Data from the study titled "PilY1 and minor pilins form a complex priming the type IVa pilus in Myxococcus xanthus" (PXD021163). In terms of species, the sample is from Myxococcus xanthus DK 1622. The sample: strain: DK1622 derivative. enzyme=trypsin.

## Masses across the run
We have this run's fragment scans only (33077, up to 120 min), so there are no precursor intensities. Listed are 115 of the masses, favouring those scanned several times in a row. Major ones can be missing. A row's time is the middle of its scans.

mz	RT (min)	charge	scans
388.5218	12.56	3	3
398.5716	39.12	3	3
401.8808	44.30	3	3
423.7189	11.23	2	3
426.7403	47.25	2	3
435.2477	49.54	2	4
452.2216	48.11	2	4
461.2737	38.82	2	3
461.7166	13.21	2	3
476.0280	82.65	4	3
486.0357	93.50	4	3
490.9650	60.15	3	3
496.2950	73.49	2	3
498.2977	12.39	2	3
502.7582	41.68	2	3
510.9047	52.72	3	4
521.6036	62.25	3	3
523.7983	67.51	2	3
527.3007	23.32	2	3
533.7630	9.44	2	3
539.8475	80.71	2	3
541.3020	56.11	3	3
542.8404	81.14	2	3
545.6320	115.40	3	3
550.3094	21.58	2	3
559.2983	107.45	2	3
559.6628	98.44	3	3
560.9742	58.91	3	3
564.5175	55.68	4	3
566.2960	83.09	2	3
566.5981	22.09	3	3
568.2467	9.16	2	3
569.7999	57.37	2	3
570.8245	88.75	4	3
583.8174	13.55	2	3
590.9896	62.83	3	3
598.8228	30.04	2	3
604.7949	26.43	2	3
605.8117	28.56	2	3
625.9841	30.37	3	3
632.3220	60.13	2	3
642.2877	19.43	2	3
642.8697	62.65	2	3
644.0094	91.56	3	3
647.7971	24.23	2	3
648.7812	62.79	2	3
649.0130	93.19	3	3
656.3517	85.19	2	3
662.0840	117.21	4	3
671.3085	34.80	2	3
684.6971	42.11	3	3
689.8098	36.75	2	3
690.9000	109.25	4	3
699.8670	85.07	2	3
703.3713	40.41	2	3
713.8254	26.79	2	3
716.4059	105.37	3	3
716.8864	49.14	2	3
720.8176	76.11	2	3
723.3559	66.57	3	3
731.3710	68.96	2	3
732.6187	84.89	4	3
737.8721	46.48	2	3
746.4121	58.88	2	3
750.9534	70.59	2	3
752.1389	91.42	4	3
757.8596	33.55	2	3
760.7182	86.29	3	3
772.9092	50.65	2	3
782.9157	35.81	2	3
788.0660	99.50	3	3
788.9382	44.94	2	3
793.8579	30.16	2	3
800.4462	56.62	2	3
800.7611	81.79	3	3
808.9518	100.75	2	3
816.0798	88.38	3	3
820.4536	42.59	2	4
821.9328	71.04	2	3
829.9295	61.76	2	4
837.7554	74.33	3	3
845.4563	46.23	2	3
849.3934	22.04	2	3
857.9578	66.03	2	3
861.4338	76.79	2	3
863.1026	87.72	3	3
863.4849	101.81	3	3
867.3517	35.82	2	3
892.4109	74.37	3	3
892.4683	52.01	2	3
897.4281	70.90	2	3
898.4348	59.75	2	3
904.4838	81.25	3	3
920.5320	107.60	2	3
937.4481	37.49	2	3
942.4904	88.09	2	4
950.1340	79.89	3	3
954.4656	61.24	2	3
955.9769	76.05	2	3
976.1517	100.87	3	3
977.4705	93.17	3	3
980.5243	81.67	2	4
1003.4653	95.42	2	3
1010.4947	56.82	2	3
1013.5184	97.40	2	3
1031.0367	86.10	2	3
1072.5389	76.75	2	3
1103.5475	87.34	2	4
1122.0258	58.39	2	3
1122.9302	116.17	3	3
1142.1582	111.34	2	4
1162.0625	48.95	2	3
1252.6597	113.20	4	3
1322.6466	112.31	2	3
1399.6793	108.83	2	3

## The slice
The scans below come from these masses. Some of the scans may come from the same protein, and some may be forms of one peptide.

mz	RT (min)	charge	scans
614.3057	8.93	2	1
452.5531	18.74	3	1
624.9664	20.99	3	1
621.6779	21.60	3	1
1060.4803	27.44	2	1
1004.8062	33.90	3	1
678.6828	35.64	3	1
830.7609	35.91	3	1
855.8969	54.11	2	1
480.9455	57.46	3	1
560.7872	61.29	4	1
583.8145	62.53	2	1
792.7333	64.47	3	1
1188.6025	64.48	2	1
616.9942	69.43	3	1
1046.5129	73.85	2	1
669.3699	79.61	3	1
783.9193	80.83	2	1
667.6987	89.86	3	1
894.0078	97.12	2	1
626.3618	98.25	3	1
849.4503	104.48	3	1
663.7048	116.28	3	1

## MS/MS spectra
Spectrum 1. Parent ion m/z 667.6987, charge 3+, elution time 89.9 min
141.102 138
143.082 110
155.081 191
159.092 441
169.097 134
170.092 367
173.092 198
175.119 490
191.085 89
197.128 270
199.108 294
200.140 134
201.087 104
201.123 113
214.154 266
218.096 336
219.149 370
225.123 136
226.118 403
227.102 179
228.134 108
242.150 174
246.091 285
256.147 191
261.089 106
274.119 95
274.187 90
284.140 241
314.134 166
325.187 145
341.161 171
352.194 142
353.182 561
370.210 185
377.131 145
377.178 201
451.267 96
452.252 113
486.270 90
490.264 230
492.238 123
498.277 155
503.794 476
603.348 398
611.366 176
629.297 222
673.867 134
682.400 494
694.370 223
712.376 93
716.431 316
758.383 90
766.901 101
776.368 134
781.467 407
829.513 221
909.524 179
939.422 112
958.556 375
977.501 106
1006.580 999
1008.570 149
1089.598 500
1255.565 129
Fragment matches:
* 175.119 = y1
* 274.187 = y2
* 498.277 = y4
* 611.366 = y5
* 682.400 = y6
* 781.467 = y7
* 909.524 = y8
* 1006.580 = y9
* 503.794 = y9++
* 673.867 = y12++
* 766.901 = y13++
* 242.150 = b2
* 370.210 = b3
* 712.376 = b6
* 225.123 = b2-NH3
* 352.194 = b3-H2O
* 353.182 = b3-NH3
* 451.267 = b4-H2O
* 452.252 = b4-NH3
* 694.370 = b6-H2O
* 977.501 = b8-H2O
* 214.154 = a2
* 155.081 = GP internal
* 200.140 = QV-CO internal
* 201.123 = LS internal
* 226.118 = PQ internal
* 228.134 = QV internal
* 284.140 = PW internal
* 325.187 = PQV internal
* 341.161 = WGP internal
* 159.092 = W immonium
Likeliest peptide: QLQVWGPWPQVALSHVR (confidence 99%)
From: Polyketide/non-ribosomal peptide synthetase (MXAN_2798, Q1D8K8)
Apparently also in the isolation window: NMMELILISDR, 2+, precursor 667.85. Ions: b2 246.091, b3 377.131, y3 377.178, y4 490.264, y5 603.348, y6 716.431, y7 829.513, y8 958.556, y9 1089.598

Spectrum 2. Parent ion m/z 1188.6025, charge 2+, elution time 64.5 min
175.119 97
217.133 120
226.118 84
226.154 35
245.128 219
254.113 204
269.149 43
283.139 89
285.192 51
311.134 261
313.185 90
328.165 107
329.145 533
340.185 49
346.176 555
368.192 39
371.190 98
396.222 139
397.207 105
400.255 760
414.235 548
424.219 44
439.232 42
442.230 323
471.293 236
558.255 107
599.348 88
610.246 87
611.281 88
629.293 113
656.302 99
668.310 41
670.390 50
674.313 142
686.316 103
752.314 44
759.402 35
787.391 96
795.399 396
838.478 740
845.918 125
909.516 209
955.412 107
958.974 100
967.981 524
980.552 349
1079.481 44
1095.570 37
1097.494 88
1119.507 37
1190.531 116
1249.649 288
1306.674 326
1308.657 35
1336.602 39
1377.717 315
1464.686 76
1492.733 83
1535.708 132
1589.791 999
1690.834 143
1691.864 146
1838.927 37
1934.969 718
Fragment matches:
* 400.255 = y4
* 471.293 = y5
* 599.348 = y6
* 670.390 = y7
* 838.478 = y9
* 909.516 = y10
* 980.552 = y11
* 1095.570 = y12
* 1249.649 = y14
* 1306.674 = y15
* 1377.717 = y16
* 1492.733 = y17
* 1589.791 = y18
* 795.399 = y18++
* 1690.834 = y19
* 845.918 = y19++
* 1934.969 = y21
* 967.981 = y21++
* 329.145 = b4
* 442.230 = b5
* 787.391 = b8
* 285.192 = y3-H2O
* 958.974 = y21-H2O++
* 254.113 = b3-H2O
* 311.134 = b4-H2O
* 424.219 = b5-H2O
* 414.235 = a5
* 759.402 = a8
* 217.133 = PF-CO internal
* 226.118 = AGP internal
* 245.128 = PF internal
* 283.139 = AGPG internal
* 313.185 = AAGI internal
* 328.165 = PFT-H2O internal
* 346.176 = PFT internal
* 368.192 = PAAQ internal
* 439.232 = PAAQA internal
* 558.255 = PFTPD internal
* 629.293 = PFTPDA internal
Likeliest peptide: EAAGIPFTPDAGPGDAAPAAQAPGVK (confidence 90%)
From: Polyketide/non-ribosomal peptide synthetase (MXAN_2798, Q1D8K8)

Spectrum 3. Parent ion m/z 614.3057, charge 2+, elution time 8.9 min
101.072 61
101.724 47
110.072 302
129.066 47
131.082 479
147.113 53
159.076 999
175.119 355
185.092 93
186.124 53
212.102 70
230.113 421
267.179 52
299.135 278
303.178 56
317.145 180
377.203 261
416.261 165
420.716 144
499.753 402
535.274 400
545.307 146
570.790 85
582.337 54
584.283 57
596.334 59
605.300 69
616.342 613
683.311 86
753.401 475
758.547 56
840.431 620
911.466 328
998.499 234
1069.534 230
Fragment matches:
* 175.119 = y1
* 303.178 = y2
* 416.261 = y3
* 545.307 = y4
* 616.342 = y5
* 753.401 = y6
* 377.203 = y6++
* 840.431 = y7
* 420.716 = y7++
* 911.466 = y8
* 998.499 = y9
* 499.753 = y9++
* 1069.534 = y10
* 535.274 = y10++
* 570.790 = y11++
* 159.076 = b2
* 230.113 = b3
* 317.145 = b4
* 683.311 = b8
* 212.102 = b3-H2O
* 299.135 = b4-H2O
* 131.082 = a2
* 605.300 = parent-H2O++
* 101.072 = Q immonium
* 110.072 = H immonium
Likeliest peptide: SAASASHAELQR (confidence 99%)
From: Polyketide/non-ribosomal peptide synthetase (MXAN_2798, Q1D8K8)

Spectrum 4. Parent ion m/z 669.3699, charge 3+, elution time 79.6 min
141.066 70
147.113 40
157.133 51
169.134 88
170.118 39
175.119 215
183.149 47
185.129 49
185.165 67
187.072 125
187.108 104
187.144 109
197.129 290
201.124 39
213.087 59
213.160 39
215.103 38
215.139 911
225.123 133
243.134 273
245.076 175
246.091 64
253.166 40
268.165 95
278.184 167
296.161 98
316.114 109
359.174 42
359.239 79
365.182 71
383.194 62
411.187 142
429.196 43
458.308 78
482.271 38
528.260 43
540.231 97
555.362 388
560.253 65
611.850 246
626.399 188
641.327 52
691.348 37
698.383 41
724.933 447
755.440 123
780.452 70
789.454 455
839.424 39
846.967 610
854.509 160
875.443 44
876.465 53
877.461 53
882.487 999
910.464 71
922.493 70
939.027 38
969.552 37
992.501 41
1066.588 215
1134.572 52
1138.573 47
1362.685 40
Fragment matches:
* 175.119 = y1
* 359.239 = y3
* 458.308 = y4
* 555.362 = y5
* 278.184 = y5++
* 626.399 = y6
* 755.440 = y7
* 854.509 = y8
* 1066.588 = y10
* 611.850 = y11++
* 724.933 = y13++
* 789.454 = y14++
* 846.967 = y15++
* 882.487 = y16++
* 939.027 = y17++
* 243.134 = b2
* 429.196 = b4
* 780.452 = y14-H2O++
* 225.123 = b2-H2O
* 296.161 = b3-H2O
* 411.187 = b4-H2O
* 540.231 = b5-H2O
* 922.493 = b8-H2O
* 1134.572 = b10-H2O
* 1362.685 = b12-H2O
* 215.139 = a2
* 157.133 = LA-CO internal
* 169.134 = PV-CO internal
* 185.129 = LA internal
* 187.072 = AD internal
* 187.108 = DV-CO internal
* 197.129 = PV internal
* 213.087 = PD internal
* 215.103 = DV internal
* 245.076 = DE internal
* 268.165 = APV internal
* 316.114 = ADE internal
* 482.271 = LRPD internal
Likeliest peptide: ELADELLRPDVEAPVALR (confidence 99%)
From: Polyketide/non-ribosomal peptide synthetase (MXAN_2798, Q1D8K8)

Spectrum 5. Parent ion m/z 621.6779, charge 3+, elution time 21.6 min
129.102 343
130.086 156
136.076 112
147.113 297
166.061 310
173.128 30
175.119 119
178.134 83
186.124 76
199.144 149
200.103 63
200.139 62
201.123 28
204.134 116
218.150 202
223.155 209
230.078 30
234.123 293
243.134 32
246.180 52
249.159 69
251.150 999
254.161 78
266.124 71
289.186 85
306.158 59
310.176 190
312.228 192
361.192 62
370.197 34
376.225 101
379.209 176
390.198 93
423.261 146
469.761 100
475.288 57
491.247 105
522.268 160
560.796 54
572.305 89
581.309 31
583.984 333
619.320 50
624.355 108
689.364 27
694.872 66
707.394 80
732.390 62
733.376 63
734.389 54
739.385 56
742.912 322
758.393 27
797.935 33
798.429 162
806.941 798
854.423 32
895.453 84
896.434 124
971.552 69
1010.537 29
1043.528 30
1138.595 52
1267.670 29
Fragment matches:
* 147.113 = y1
* 218.150 = y2
* 289.186 = y3
* 475.288 = y5
* 971.552 = y10
* 707.394 = y14++
* 742.912 = y15++
* 806.941 = y16++
* 583.984 = y17+++
* 251.150 = b2
* 379.209 = b3
* 581.309 = b11++
* 694.872 = b13++
* 129.102 = y1-H2O
* 130.086 = y1-NH3
* 200.139 = y2-H2O
* 201.123 = y2-NH3
* 572.305 = y6-NH3
* 797.935 = y16-H2O++
* 798.429 = y16-NH3++
* 223.155 = a2
* 200.103 = QA internal
* 254.161 = RP internal
* 266.124 = HQ internal
Likeliest peptide: LHQATGQRPTALNVSAAK (confidence 99%)
From: Polyketide/non-ribosomal peptide synthetase (MXAN_2798, Q1D8K8)

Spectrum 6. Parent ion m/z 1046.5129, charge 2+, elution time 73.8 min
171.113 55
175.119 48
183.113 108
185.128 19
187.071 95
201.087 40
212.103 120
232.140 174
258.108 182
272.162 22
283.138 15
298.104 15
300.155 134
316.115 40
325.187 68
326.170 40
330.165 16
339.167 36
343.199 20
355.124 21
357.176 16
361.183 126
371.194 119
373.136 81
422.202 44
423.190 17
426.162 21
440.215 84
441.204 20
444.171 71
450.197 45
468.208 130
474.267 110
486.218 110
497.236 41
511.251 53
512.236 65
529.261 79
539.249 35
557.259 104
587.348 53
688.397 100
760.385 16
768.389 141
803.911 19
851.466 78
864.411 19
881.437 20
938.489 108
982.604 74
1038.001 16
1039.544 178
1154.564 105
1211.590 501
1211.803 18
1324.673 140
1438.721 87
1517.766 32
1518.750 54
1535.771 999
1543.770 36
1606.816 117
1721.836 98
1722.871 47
Fragment matches:
* 175.119 = y1
* 232.140 = y2
* 361.183 = y3
* 474.267 = y4
* 587.348 = y5
* 688.397 = y6
* 851.466 = y7
* 938.489 = y8
* 1039.544 = y9
* 1154.564 = y10
* 1211.590 = y11
* 1324.673 = y12
* 1438.721 = y13
* 1535.771 = y14
* 768.389 = y14++
* 1606.816 = y15
* 803.911 = y15++
* 1721.836 = y16
* 171.113 = b2
* 300.155 = b3
* 371.194 = b4
* 486.218 = b5
* 557.259 = b6
* 881.437 = b9
* 1517.766 = y14-H2O
* 1518.750 = y14-NH3
* 468.208 = b5-H2O
* 539.249 = b6-H2O
* 864.411 = b9-NH3
* 272.162 = a3
* 343.199 = a4
* 529.261 = a6
* 1038.001 = parent-NH3++
* 187.071 = GE internal
* 201.087 = EA internal
* 212.103 = PN internal
* 258.108 = GEA internal
* 283.138 = APN internal
* 298.104 = EAD-H2O internal
* 316.115 = EAD internal
* 325.187 = PNL internal
* 373.136 = GEAD internal
* 497.236 = PNLGD internal
Likeliest peptide: LGEADAPNLGDTSYTLLEGR (confidence 99%)
From: Polyketide/non-ribosomal peptide synthetase (MXAN_2798, Q1D8K8)

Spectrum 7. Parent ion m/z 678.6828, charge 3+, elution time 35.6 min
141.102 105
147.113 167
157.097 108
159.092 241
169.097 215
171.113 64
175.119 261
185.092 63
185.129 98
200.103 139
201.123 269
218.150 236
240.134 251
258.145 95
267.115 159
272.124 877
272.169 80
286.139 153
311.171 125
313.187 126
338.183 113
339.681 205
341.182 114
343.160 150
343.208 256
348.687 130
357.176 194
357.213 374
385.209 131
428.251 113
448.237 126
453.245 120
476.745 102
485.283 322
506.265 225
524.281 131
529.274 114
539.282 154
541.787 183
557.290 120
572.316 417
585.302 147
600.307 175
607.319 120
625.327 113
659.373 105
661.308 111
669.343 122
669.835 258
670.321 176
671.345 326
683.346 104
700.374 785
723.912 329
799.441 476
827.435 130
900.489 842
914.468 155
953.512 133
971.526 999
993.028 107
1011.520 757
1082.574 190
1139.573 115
Fragment matches:
* 175.119 = y1
* 272.169 = y2
* 343.208 = y3
* 529.274 = y5
* 600.307 = y6
* 671.345 = y7
* 827.435 = y9
* 914.468 = y10
* 1011.520 = y11
* 506.265 = y11++
* 541.787 = y12++
* 1139.573 = y13
* 669.835 = y15++
* 169.097 = b2
* 240.134 = b3
* 311.171 = b4
* 453.245 = b6
* 524.281 = b7
* 625.327 = b8
* 607.319 = b8-H2O
* 141.102 = a2
* 200.103 = AGA internal
* 313.187 = VAAA internal
* 341.182 = PSGV internal
Likeliest peptide: PAAAAAATAQAGAPSGVAAADAPR (confidence 99%)
From: Polyketide/non-ribosomal peptide synthetase (MXAN_2798, Q1D8K8)

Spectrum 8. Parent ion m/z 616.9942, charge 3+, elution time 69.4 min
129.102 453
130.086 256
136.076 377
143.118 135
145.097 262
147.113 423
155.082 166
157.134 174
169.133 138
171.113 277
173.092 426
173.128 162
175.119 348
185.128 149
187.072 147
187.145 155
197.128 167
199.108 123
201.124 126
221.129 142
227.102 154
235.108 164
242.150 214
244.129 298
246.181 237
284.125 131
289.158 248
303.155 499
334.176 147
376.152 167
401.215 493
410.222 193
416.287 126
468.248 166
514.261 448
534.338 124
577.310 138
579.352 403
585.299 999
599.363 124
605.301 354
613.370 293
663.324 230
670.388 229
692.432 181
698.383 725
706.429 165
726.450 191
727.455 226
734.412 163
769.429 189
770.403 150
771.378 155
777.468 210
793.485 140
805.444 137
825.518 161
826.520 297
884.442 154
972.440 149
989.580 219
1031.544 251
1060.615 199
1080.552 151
Fragment matches:
* 147.113 = y1
* 246.181 = y2
* 173.128 = y3++
* 416.287 = y4
* 579.352 = y5
* 692.432 = y6
* 793.485 = y7
* 1080.552 = y10
* 514.261 = b4
* 585.299 = b5
* 698.383 = b6
* 769.429 = b7
* 884.442 = b8
* 129.102 = y1-H2O
* 130.086 = y1-NH3
* 670.388 = a6
* 334.176 = YAV internal
* 136.076 = Y immonium
Likeliest peptide: RLEDALADGDTIYAVVK (confidence 99%)
From: Polyketide/non-ribosomal peptide synthetase (MXAN_2798, Q1D8K8)

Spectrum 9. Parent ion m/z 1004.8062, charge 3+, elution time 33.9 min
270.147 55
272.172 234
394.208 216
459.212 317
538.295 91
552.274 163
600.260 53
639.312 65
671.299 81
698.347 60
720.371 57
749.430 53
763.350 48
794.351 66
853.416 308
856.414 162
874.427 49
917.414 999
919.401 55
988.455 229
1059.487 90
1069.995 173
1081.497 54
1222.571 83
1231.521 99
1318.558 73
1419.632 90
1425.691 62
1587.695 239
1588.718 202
Fragment matches:
* 272.172 = y2
* 763.350 = y6
* 917.414 = y8
* 459.212 = y8++
* 988.455 = y9
* 1059.487 = y10
* 1231.521 = y12
* 1318.558 = y13
* 1419.632 = y14
* 1587.695 = y16
* 794.351 = y16++
* 1069.995 = y22++
* 874.427 = b11
* 1425.691 = b17
* 853.416 = y8-CH4SO
* 698.347 = b9-H2O
* 856.414 = b11-H2O
* 270.147 = PAT internal
* 394.208 = PPAQ internal
* 552.274 = PPAQSA internal
Likeliest peptide: SSVAAGGSVASPPAQSAPATSGDAAPGSM[Oxidation]EQPR (confidence 90%)
From: Protein-export membrane protein SecG (secG, Q1D8I8)

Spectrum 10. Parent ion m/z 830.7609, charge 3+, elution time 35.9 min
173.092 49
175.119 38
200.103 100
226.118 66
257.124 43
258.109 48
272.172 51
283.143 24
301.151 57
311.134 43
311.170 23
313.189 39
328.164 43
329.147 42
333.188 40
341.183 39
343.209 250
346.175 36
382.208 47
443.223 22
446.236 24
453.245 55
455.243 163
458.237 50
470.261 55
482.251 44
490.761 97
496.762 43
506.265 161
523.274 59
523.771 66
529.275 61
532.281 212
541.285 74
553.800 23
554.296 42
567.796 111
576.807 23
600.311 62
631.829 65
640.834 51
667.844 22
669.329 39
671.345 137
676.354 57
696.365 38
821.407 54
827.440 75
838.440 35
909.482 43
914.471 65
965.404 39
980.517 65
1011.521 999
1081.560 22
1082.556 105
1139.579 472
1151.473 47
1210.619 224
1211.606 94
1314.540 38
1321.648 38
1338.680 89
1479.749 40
Relative to scan 7, the neutral mass is about 456.23 Da heavier. Recurring here: scan 7's y5, y6, y7, y9, y10, y11, y11++ and y13. Shifted by that mass: scan 7's b3 to 696.365 (b7 here), b6 to 909.482 (b10 here), b7 to 980.517 (b11 here), b8 to 1081.560 (b12 here).
Fragment matches:
* 175.119 = y1
* 272.172 = y2
* 343.209 = y3
* 458.237 = y4
* 529.275 = y5
* 600.311 = y6
* 671.345 = y7
* 827.440 = y9
* 914.471 = y10
* 1011.521 = y11
* 506.265 = y11++
* 1082.556 = y12
* 1139.579 = y13
* 1210.619 = y14
* 1338.680 = y15
* 258.109 = b2
* 329.147 = b3
* 554.296 = b5
* 696.365 = b7
* 838.440 = b9
* 909.482 = b10
* 455.243 = b10++
* 980.517 = b11
* 490.761 = b11++
* 1081.560 = b12
* 541.285 = b12++
* 576.807 = b13++
* 640.834 = b14++
* 676.354 = b15++
* 1479.749 = b17
* 1321.648 = y15-NH3
* 311.134 = b3-H2O
* 821.407 = b9-NH3
* 446.236 = b10-H2O++
* 482.251 = b11-NH3++
* 532.281 = b12-H2O++
* 567.796 = b13-H2O++
* 631.829 = b14-H2O++
* 667.844 = b15-NH3++
* 301.151 = a3
* 173.092 = AT internal
* 200.103 = AQ internal
* 226.118 = GAP internal
* 257.124 = QAG internal
* 311.170 = PAAA internal
* 313.189 = VAAA internal
* 328.164 = AQAG internal
* 341.183 = PSGV internal
* 382.208 = PAAAA internal
* 453.245 = PAAAAA internal
Likeliest peptide: QEAKPAAAAAATAQAGAPSGVAAADAPR (confidence 99%)
From: Polyketide/non-ribosomal peptide synthetase (MXAN_2798, Q1D8K8)
Apparently also in the isolation window: TPFYGESGGQMGDTGR, 2+, precursor 830.36. Ions: y3 333.188, b3 346.175, y12 1151.473, y13 1314.540

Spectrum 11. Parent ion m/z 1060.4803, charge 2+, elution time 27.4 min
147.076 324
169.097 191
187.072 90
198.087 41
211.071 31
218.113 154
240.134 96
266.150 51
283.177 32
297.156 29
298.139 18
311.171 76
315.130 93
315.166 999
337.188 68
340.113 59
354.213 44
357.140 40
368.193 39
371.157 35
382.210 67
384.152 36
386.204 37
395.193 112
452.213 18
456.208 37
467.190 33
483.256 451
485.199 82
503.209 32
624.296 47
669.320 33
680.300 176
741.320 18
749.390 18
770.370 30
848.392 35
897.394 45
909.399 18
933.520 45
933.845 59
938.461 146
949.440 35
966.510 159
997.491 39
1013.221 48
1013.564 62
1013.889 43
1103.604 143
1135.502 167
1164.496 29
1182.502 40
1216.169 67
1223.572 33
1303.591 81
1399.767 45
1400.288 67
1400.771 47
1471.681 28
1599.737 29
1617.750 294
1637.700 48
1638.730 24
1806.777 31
Fragment matches:
* 147.076 = y1
* 218.113 = y2
* 315.166 = y3
* 386.204 = y4
* 483.256 = y5
* 669.320 = y7
* 770.370 = y8
* 938.461 = y10
* 1223.572 = y14
* 1617.750 = y18
* 187.072 = b2
* 315.130 = b3
* 503.209 = b5
* 897.394 = b9
* 1182.502 = b13
* 1637.700 = b18
* 297.156 = y3-H2O
* 298.139 = y3-NH3
* 368.193 = y4-H2O
* 1599.737 = y18-H2O
* 384.152 = b4-H2O
* 485.199 = b5-H2O
* 1164.496 = b13-H2O
* 169.097 = PA internal
* 240.134 = APA internal
* 266.150 = PPA internal
* 337.188 = PAPA internal
* 395.193 = PPAE internal
* 452.213 = PPAEG internal
* 456.208 = PATGE internal
Likeliest peptide: GEQSTPPAEGGGNPATGEPAPAQ (confidence 99%)
From: Protein-export membrane protein SecG (secG, Q1D8I8)

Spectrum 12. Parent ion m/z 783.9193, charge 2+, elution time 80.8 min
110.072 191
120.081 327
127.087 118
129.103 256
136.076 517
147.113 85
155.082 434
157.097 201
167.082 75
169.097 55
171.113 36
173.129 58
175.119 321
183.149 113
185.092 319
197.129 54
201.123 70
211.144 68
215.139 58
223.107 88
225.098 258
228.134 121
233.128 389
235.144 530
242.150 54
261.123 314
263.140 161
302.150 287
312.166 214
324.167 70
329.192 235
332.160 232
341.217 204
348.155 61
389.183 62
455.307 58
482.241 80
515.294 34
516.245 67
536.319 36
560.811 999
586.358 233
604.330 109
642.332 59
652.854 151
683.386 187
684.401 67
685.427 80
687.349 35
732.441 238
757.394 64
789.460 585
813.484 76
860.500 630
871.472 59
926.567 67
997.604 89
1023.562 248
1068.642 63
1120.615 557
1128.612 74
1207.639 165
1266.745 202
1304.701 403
Fragment matches:
* 175.119 = y1
* 536.319 = y4
* 732.441 = y6
* 789.460 = y7
* 860.500 = y8
* 1023.562 = y9
* 1120.615 = y10
* 560.811 = y10++
* 1207.639 = y11
* 604.330 = y11++
* 1304.701 = y12
* 652.854 = y12++
* 263.140 = b2
* 235.144 = a2
* 127.087 = GP-CO internal
* 155.082 = GP internal
* 157.097 = PS-CO internal
* 167.082 = PS-H2O internal
* 173.129 = VT-CO internal
* 185.092 = PS internal
* 197.129 = VP internal
* 201.123 = VT internal
* 215.139 = TL internal
* 233.128 = PY-CO internal
* 261.123 = PY internal
* 332.160 = PYA internal
* 348.155 = SPY internal
* 389.183 = PYAG internal
* 516.245 = PSPYA internal
* 120.081 = F immonium
* 136.076 = Y immonium
Likeliest peptide: YVPSPYAGPVTLFR (confidence 99%)
From: Polyketide/non-ribosomal peptide synthetase (MXAN_2798, Q1D8K8)

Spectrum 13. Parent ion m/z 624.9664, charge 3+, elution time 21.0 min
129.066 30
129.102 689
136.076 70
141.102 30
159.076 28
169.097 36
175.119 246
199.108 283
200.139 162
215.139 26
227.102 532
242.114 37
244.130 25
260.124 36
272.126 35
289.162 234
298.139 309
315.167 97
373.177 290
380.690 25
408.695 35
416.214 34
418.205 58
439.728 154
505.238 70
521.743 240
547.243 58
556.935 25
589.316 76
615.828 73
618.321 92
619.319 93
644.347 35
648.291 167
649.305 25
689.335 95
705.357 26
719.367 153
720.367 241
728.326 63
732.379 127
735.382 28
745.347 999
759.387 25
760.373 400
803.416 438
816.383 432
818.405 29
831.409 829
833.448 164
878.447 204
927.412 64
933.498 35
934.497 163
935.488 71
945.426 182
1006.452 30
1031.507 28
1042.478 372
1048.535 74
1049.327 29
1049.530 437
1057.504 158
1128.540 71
Fragment matches:
* 175.119 = y1
* 418.205 = y3
* 547.243 = y4
* 648.291 = y5
* 745.347 = y6
* 373.177 = y6++
* 816.383 = y7
* 408.695 = y7++
* 945.426 = y8
* 1042.478 = y9
* 521.743 = y9++
* 689.335 = b6
* 760.373 = b7
* 380.690 = b7++
* 831.409 = b8
* 1057.504 = b10
* 1128.540 = b11
* 728.326 = y6-NH3
* 927.412 = y8-H2O
* 732.379 = a7
* 803.416 = a8
* 129.066 = AG internal
* 141.102 = AP-CO internal
* 169.097 = AP internal
* 199.108 = PT internal
* 227.102 = PE internal
* 298.139 = APE internal
Likeliest peptide: FREQAGAAPEAPTENER (confidence 99%)
From: Polyketide/non-ribosomal peptide synthetase (MXAN_2798, Q1D8K8)
Apparently also in the isolation window: AKDTLTITDNR, 2+, precursor 624.33. Ions: b2 200.139, y2 289.162, b3 315.167, b4 416.214, y4 505.238, y5 618.321, y6 719.367, y8 933.498

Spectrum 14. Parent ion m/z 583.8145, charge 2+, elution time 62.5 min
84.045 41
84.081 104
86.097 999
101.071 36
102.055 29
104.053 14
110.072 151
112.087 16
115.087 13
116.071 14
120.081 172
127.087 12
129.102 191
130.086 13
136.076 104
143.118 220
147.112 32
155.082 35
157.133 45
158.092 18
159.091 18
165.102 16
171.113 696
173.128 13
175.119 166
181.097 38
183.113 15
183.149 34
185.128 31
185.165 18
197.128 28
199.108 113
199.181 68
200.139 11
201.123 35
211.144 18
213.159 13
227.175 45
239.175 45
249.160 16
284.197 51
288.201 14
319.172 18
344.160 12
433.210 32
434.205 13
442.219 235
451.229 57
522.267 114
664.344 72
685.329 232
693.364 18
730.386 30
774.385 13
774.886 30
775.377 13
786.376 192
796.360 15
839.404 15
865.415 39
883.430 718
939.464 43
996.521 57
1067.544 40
Fragment matches:
* 175.119 = y1
* 451.229 = y3
* 522.267 = y4
* 685.329 = y5
* 786.376 = y6
* 883.430 = y7
* 442.219 = y7++
* 996.521 = y8
* 1067.544 = y9
* 171.113 = b2
* 284.197 = b3
* 158.092 = y1-NH3
* 434.205 = y3-NH3
* 865.415 = y7-H2O
* 433.210 = y7-H2O++
* 143.118 = a2
* 157.133 = AL-CO internal
* 181.097 = PT-H2O internal
* 183.149 = LP-CO internal
* 185.128 = AL internal
* 199.108 = PT internal
* 211.144 = LP internal
* 84.045 = E-H2O immonium
* 86.097 = L/I immonium
* 102.055 = E immonium
* 112.087 = R-NH3 immonium
* 120.081 = F immonium
* 136.076 = Y immonium
Likeliest peptide: VALPTYAFER (confidence 99%)
From: Polyketide/non-ribosomal peptide synthetase (MXAN_2798, Q1D8K8)

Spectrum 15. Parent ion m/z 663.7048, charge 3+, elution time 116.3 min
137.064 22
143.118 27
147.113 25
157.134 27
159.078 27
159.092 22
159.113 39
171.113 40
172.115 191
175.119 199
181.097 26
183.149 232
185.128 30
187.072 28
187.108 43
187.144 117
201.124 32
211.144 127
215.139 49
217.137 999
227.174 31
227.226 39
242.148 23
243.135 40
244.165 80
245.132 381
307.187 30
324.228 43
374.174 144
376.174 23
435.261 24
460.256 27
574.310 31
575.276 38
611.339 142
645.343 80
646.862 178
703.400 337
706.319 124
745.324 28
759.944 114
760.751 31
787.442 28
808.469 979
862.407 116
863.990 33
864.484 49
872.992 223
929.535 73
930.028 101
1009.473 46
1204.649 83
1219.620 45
Fragment matches:
* 175.119 = y1
* 611.339 = y10++
* 646.862 = y11++
* 703.400 = y12++
* 759.944 = y13++
* 808.469 = y14++
* 872.992 = y15++
* 929.535 = y16++
* 245.132 = b2
* 374.174 = b3
* 1204.649 = y10-NH3
* 863.990 = y15-H2O++
* 864.484 = y15-NH3++
* 217.137 = a2
* 143.118 = LG-CO internal
* 157.134 = LA-CO internal
* 159.078 = GT internal
* 171.113 = LG internal
* 183.149 = PI-CO internal
* 185.128 = LA internal
* 201.124 = TV internal
* 211.144 = PI internal
* 227.174 = IL internal
* 243.135 = LE internal
* 324.228 = PIL internal
* 930.028 = y16++ iso1
Likeliest peptide: MLEPILAPFREFLGTVR (confidence 99%)
From: Polyketide/non-ribosomal peptide synthetase (MXAN_2798, Q1D8K8)
Apparently also in the isolation window: TLSTALSVPLFGVMDAVDR, 3+, precursor 664.68. Ions: b2 215.139, y5 575.276, y6 706.319, y8 862.407, y9 1009.473, y11 1219.620

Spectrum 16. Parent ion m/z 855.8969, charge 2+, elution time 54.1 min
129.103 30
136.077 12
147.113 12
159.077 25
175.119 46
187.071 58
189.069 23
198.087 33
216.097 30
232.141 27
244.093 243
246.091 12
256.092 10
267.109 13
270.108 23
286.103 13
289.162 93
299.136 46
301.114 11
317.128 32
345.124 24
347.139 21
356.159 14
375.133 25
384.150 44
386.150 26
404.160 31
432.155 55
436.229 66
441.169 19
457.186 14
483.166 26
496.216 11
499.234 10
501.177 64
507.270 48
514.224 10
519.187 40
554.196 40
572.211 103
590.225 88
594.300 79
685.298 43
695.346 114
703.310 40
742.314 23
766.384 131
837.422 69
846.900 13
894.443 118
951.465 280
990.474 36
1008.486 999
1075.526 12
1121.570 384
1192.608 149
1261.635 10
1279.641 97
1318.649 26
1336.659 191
Fragment matches:
* 175.119 = y1
* 232.141 = y2
* 289.162 = y3
* 436.229 = y4
* 507.270 = y5
* 594.300 = y6
* 695.346 = y7
* 766.384 = y8
* 837.422 = y9
* 894.443 = y10
* 951.465 = y11
* 1008.486 = y12
* 1121.570 = y13
* 1192.608 = y14
* 1279.641 = y15
* 1336.659 = y16
* 187.071 = b2
* 244.093 = b3
* 375.133 = b4
* 432.155 = b5
* 519.187 = b6
* 590.225 = b7
* 703.310 = b8
* 990.474 = y12-H2O
* 1261.635 = y15-H2O
* 1318.649 = y16-H2O
* 501.177 = b6-H2O
* 572.211 = b7-H2O
* 685.298 = b8-H2O
* 742.314 = b9-H2O
* 159.077 = a2
* 216.097 = a3
* 347.139 = a4
* 404.160 = a5
* 846.900 = parent-H2O++
* 189.069 = GM internal
* 246.091 = GMG internal
* 317.128 = AGMG internal
Likeliest peptide: DAGMGSALGGGAATSAFGGR (confidence 99%)
From: Protein-export membrane protein SecG (secG, Q1D8I8)

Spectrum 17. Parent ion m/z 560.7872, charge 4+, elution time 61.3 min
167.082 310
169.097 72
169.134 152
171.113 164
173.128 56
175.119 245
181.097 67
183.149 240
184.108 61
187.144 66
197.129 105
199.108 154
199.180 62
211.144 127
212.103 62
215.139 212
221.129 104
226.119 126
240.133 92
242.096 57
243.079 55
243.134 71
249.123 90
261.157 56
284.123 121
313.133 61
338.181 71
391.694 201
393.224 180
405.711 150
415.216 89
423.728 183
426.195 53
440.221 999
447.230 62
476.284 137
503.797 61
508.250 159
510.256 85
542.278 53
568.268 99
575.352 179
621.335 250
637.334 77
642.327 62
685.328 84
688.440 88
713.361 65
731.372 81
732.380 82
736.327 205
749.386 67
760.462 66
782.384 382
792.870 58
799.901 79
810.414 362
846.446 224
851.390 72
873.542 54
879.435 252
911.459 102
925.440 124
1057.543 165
Fragment matches:
* 175.119 = y1
* 393.224 = y3
* 508.250 = y4
* 621.335 = y5
* 749.386 = y6
* 846.446 = y7
* 423.728 = y7++
* 1057.543 = y9
* 731.372 = y12++
* 799.901 = y13++
* 637.334 = y16+++
* 642.327 = b6
* 415.216 = y7-NH3++
* 242.096 = b2-H2O
* 243.079 = b2-NH3
* 313.133 = b3-H2O
Likeliest peptide: QMAPTLHFEKPNPQIDFAR (confidence 99%)
From: Polyketide/non-ribosomal peptide synthetase (MXAN_2798, Q1D8K8)

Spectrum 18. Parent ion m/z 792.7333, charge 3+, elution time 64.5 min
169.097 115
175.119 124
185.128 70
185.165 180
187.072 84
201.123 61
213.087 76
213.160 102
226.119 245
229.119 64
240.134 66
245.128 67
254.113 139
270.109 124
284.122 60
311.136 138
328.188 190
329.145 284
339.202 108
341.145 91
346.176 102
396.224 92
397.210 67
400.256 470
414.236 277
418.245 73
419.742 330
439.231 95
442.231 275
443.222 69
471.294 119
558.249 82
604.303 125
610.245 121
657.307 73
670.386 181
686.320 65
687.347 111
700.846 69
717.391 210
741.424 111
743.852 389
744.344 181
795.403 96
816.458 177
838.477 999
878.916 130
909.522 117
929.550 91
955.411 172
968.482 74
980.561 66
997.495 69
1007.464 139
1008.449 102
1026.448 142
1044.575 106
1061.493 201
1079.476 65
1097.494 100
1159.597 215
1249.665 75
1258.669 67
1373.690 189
Same neutral mass as scan 2, in a different charge state and at about the same time. Shared peaks include scan 2's y4, y5, y7, y9, y10, y11, y14 and y18++.
Fragment matches:
* 400.256 = y4
* 471.294 = y5
* 670.386 = y7
* 741.424 = y8
* 838.477 = y9
* 419.742 = y9++
* 909.522 = y10
* 980.561 = y11
* 1249.665 = y14
* 795.403 = y18++
* 329.145 = b4
* 442.231 = b5
* 254.113 = b3-H2O
* 311.136 = b4-H2O
* 414.236 = a5
* 226.119 = AGP internal
* 240.134 = AAP internal
* 270.109 = PGD internal
* 284.122 = PDA internal
* 339.202 = AGIP internal
* 341.145 = PDAG internal
* 346.176 = PFT internal
* 439.231 = PAAQA internal
Likeliest peptide: EAAGIPFTPDAGPGDAAPAAQAPGVK (confidence 90%)
From: Polyketide/non-ribosomal peptide synthetase (MXAN_2798, Q1D8K8)
Apparently also in the isolation window: VLDVDDLVIADKDR, 2+, precursor 793.43. Ions: y1 175.119, b2 213.160, b3 328.188, y3 418.245, y5 604.303, b6 657.307, y6 717.391, y7 816.458, y9 1044.575, y10 1159.597, y11 1258.669, y12 1373.690

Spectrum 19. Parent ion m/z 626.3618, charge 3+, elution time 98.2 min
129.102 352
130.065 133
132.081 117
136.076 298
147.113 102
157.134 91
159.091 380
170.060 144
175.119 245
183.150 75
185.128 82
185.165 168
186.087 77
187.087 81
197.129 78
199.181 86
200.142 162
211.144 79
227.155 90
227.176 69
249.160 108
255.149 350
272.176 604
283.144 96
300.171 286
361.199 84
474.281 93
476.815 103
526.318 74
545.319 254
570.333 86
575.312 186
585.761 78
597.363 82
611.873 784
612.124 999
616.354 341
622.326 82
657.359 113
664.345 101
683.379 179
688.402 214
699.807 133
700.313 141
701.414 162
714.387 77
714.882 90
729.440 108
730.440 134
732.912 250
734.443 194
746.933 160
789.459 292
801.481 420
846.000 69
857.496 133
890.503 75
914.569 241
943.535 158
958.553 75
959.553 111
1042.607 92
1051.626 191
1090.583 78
Fragment matches:
* 175.119 = y1
* 575.312 = y5
* 688.402 = y6
* 801.481 = y7
* 914.569 = y8
* 1051.626 = y9
* 526.318 = y9++
* 683.379 = y12++
* 732.912 = y13++
* 789.459 = y14++
* 846.000 = y15++
* 300.171 = b2
* 272.176 = a2
* 159.091 = W immonium
Likeliest peptide: WLLVGEQHLLLSELAR (confidence 99%)
From: Polyketide/non-ribosomal peptide synthetase (MXAN_2798, Q1D8K8)
Apparently also in the isolation window: GADC[Carbamidomethyl]VNPAMTGALAALWR, 3+, precursor 625.31. Ions: y2 361.199, y3 474.281, y4 545.319, y5 616.354, y6 729.440, y8 857.496, y9 958.553

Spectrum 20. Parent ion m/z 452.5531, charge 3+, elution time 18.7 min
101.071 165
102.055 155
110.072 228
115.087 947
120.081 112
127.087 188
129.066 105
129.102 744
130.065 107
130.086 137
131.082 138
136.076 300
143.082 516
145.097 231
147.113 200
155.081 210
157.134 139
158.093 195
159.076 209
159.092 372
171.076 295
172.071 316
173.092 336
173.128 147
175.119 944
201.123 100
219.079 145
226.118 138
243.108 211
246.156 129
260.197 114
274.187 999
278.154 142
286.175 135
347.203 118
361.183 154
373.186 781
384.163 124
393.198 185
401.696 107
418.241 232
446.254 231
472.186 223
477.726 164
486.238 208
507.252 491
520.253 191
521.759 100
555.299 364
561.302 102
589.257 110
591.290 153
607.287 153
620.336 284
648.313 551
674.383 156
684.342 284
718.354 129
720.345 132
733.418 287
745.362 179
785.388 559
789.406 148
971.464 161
Fragment matches:
* 175.119 = y1
* 246.156 = y2
* 347.203 = y3
* 418.241 = y4
* 555.299 = y5
* 278.154 = y5++
* 684.342 = y6
* 785.388 = y7
* 393.198 = y7++
* 971.464 = y8
* 486.238 = y8++
* 521.759 = y9++
* 607.287 = y11++
* 143.082 = b2
* 158.093 = y1-NH3
* 477.726 = y8-NH3++
* 115.087 = a2
* 243.108 = AGN internal
* 102.055 = E immonium
* 110.072 = H immonium
* 159.092 = W immonium
Likeliest peptide: AAGNAWTEHATAR (confidence 99%)
From: Polyketide/non-ribosomal peptide synthetase (MXAN_2798, Q1D8K8)
Apparently also in the isolation window: TGPGAMDVR, 2+, precursor 452.22. Ions: b2 159.076, y2 274.187, y4 520.253, y5 591.290, y6 648.313, y7 745.362

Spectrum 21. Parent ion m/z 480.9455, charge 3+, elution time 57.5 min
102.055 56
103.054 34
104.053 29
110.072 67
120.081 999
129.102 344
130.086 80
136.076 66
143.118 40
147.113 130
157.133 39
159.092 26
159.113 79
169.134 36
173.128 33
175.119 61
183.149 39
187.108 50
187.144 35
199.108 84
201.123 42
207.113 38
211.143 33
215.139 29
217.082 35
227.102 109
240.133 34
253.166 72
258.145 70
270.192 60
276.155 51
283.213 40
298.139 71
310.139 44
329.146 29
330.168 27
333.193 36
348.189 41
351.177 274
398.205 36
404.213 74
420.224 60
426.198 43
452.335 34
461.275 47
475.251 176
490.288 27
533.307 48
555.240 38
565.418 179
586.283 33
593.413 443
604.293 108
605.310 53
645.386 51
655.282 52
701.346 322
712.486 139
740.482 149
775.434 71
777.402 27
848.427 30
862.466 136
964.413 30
Fragment matches:
* 147.113 = y1
* 276.155 = y2
* 404.213 = y4
* 475.251 = y5
* 604.293 = y6
* 701.346 = y7
* 351.177 = y7++
* 270.192 = b2
* 593.413 = b5
* 740.482 = b6
* 129.102 = y1-H2O
* 130.086 = y1-NH3
* 258.145 = y2-H2O
* 330.168 = y3-NH3
* 586.283 = y6-H2O
* 253.166 = b2-NH3
* 175.119 = b3-H2O++
* 565.418 = a5
* 712.486 = a6
* 183.149 = PL-CO internal
* 199.108 = PE-CO internal
* 211.143 = PL internal
* 227.102 = PE internal
* 298.139 = PEA internal
* 329.146 = EAGA internal
* 426.198 = PEAGA internal
* 555.240 = PEAGAE internal
* 102.055 = E immonium
* 120.081 = F immonium
Likeliest peptide: LRPLLFPEAGAEK (confidence 99%)
From: Polyketide/non-ribosomal peptide synthetase (MXAN_2798, Q1D8K8)
Apparently also in the isolation window: VSELLSWK, 2+, precursor 481.27. Ions: b2 187.108, y2 333.193, y3 420.224, y4 533.307, y6 775.434, y7 862.466

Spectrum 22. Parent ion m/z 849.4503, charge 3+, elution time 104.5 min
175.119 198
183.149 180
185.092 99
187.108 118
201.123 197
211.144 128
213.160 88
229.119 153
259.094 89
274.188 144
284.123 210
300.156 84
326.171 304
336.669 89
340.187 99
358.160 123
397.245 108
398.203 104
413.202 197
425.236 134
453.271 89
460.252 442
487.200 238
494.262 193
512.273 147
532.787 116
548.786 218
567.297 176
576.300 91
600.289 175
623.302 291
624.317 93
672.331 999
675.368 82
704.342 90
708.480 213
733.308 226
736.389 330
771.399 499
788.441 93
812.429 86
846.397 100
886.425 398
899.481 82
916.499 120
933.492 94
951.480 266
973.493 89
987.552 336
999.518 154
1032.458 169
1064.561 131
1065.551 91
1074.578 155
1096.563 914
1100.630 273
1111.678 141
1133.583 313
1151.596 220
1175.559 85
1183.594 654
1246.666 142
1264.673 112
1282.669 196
Fragment matches:
* 175.119 = y1
* 274.188 = y2
* 460.252 = y4
* 672.331 = y6
* 336.669 = y6++
* 771.399 = y7
* 886.425 = y8
* 999.518 = y9
* 1096.563 = y10
* 548.786 = y10++
* 1183.594 = y11
* 1282.669 = y12
* 284.123 = b3
* 494.262 = b5
* 623.302 = b6
* 736.389 = b7
* 951.480 = b9
* 1064.561 = b10
* 1151.596 = b11
* 1264.673 = b12
* 1074.578 = y20-H2O++
* 1133.583 = b11-H2O
* 1246.666 = b12-H2O
* 183.149 = PL-CO internal
* 185.092 = SP internal
* 187.108 = VS internal
* 201.123 = LS internal
* 211.144 = PL internal
* 213.160 = LV internal
* 229.119 = LD internal
* 326.171 = PLD internal
* 340.187 = EPL internal
* 397.245 = LVSP internal
* 413.202 = SPLD internal
* 453.271 = PLEL internal
Likeliest peptide: PGEPLELSQLSLVSPLDVPDGEVR (confidence 99%)
From: Polyketide/non-ribosomal peptide synthetase (MXAN_2798, Q1D8K8)

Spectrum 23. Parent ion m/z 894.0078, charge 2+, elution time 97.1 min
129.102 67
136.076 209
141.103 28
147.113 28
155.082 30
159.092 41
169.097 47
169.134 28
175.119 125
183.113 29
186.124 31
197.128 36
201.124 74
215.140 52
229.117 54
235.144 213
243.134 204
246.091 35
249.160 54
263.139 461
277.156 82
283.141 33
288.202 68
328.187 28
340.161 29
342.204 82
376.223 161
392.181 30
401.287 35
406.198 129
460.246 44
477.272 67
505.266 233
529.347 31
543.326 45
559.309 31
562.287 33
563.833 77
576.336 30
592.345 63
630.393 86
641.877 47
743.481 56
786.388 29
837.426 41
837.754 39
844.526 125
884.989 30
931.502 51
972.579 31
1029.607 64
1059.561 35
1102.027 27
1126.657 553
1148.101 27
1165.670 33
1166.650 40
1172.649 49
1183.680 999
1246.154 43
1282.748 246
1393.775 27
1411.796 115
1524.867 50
Fragment matches:
* 175.119 = y1
* 288.202 = y2
* 401.287 = y3
* 529.347 = y4
* 630.393 = y5
* 743.481 = y6
* 844.526 = y7
* 972.579 = y8
* 1029.607 = y9
* 1126.657 = y10
* 563.833 = y10++
* 1183.680 = y11
* 592.345 = y11++
* 1282.748 = y12
* 641.877 = y12++
* 1411.796 = y13
* 1524.867 = y14
* 263.139 = b2
* 376.223 = b3
* 505.266 = b4
* 1165.670 = y11-H2O
* 1166.650 = y11-NH3
* 1393.775 = y13-H2O
* 235.144 = a2
* 477.272 = a4
* 155.082 = GP internal
* 197.128 = TL-H2O internal
* 201.124 = EV-CO internal
* 215.140 = TL internal
* 229.117 = EV internal
* 243.134 = LE internal
* 249.160 = YL-CO internal
* 277.156 = YL internal
* 283.141 = PGQ internal
* 340.161 = GPGQ internal
* 342.204 = LEV internal
* 406.198 = YLE internal
* 136.076 = Y immonium
Likeliest peptide: VYLEVGPGQTLTQLLR (confidence 99%)
From: Polyketide/non-ribosomal peptide synthetase (MXAN_2798, Q1D8K8)
Apparently also in the isolation window: NMEQILQGSLMPALSR, 2+, precursor 894.47. Ions: b2 246.091, y5 543.326, y9 931.502, y10 1059.561, y11 1172.649

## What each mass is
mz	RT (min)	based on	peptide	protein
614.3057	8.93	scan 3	SAASASHAELQR	Polyketide/non-ribosomal peptide synthetase (Q1D8K8)
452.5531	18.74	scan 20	AAGNAWTEHATAR	Polyketide/non-ribosomal peptide synthetase (Q1D8K8)
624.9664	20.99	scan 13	FREQAGAAPEAPTENER	Polyketide/non-ribosomal peptide synthetase (Q1D8K8)
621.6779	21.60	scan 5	LHQATGQRPTALNVSAAK	Polyketide/non-ribosomal peptide synthetase (Q1D8K8)
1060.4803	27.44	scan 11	GEQSTPPAEGGGNPATGEPAPAQ	secG
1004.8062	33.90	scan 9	SSVAAGGSVASPPAQSAPATSGDAAPGSM[Oxidation]EQPR	secG
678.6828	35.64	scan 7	PAAAAAATAQAGAPSGVAAADAPR	Polyketide/non-ribosomal peptide synthetase (Q1D8K8)
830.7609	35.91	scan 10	QEAKPAAAAAATAQAGAPSGVAAADAPR	Polyketide/non-ribosomal peptide synthetase (Q1D8K8)
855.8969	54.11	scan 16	DAGMGSALGGGAATSAFGGR	secG
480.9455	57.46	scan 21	LRPLLFPEAGAEK	Polyketide/non-ribosomal peptide synthetase (Q1D8K8)
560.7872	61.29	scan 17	QMAPTLHFEKPNPQIDFAR	Polyketide/non-ribosomal peptide synthetase (Q1D8K8)
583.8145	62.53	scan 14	VALPTYAFER	Polyketide/non-ribosomal peptide synthetase (Q1D8K8)
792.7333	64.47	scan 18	EAAGIPFTPDAGPGDAAPAAQAPGVK	Polyketide/non-ribosomal peptide synthetase (Q1D8K8)
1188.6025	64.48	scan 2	EAAGIPFTPDAGPGDAAPAAQAPGVK	Polyketide/non-ribosomal peptide synthetase (Q1D8K8)
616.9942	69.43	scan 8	RLEDALADGDTIYAVVK	Polyketide/non-ribosomal peptide synthetase (Q1D8K8)
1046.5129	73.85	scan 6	LGEADAPNLGDTSYTLLEGR	Polyketide/non-ribosomal peptide synthetase (Q1D8K8)
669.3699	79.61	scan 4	ELADELLRPDVEAPVALR	Polyketide/non-ribosomal peptide synthetase (Q1D8K8)
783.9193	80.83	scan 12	YVPSPYAGPVTLFR	Polyketide/non-ribosomal peptide synthetase (Q1D8K8)
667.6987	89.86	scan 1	QLQVWGPWPQVALSHVR	Polyketide/non-ribosomal peptide synthetase (Q1D8K8)
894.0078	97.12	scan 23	VYLEVGPGQTLTQLLR	Polyketide/non-ribosomal peptide synthetase (Q1D8K8)
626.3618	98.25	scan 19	WLLVGEQHLLLSELAR	Polyketide/non-ribosomal peptide synthetase (Q1D8K8)
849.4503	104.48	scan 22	PGEPLELSQLSLVSPLDVPDGEVR	Polyketide/non-ribosomal peptide synthetase (Q1D8K8)
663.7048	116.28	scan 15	MLEPILAPFREFLGTVR	Polyketide/non-ribosomal peptide synthetase (Q1D8K8)

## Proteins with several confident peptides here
- Scans 1, 2, 3, 4, 5, 6, 7, 8, 10, 12, 13, 14, 15, 17, 18, 19, 20, 21, 22 and 23: 19 peptides of Polyketide/non-ribosomal peptide synthetase (MXAN_2798, Q1D8K8). These scans cover residues 259-275, 382-400, 477-496, 581-593, 736-752, 804-819, 875-884, 921-953, 1103-1120, 1178-1189, 1403-1426, 1447-1477, 1571-1587, 1684-1711, 1782-1807 and 2005-2018 of its 2088 residues.
- Scans 9, 11 and 16: 3 peptides of Protein-export membrane protein SecG (secG, Q1D8I8). These scans cover residues 27-46 and 77-132 of its 132 residues.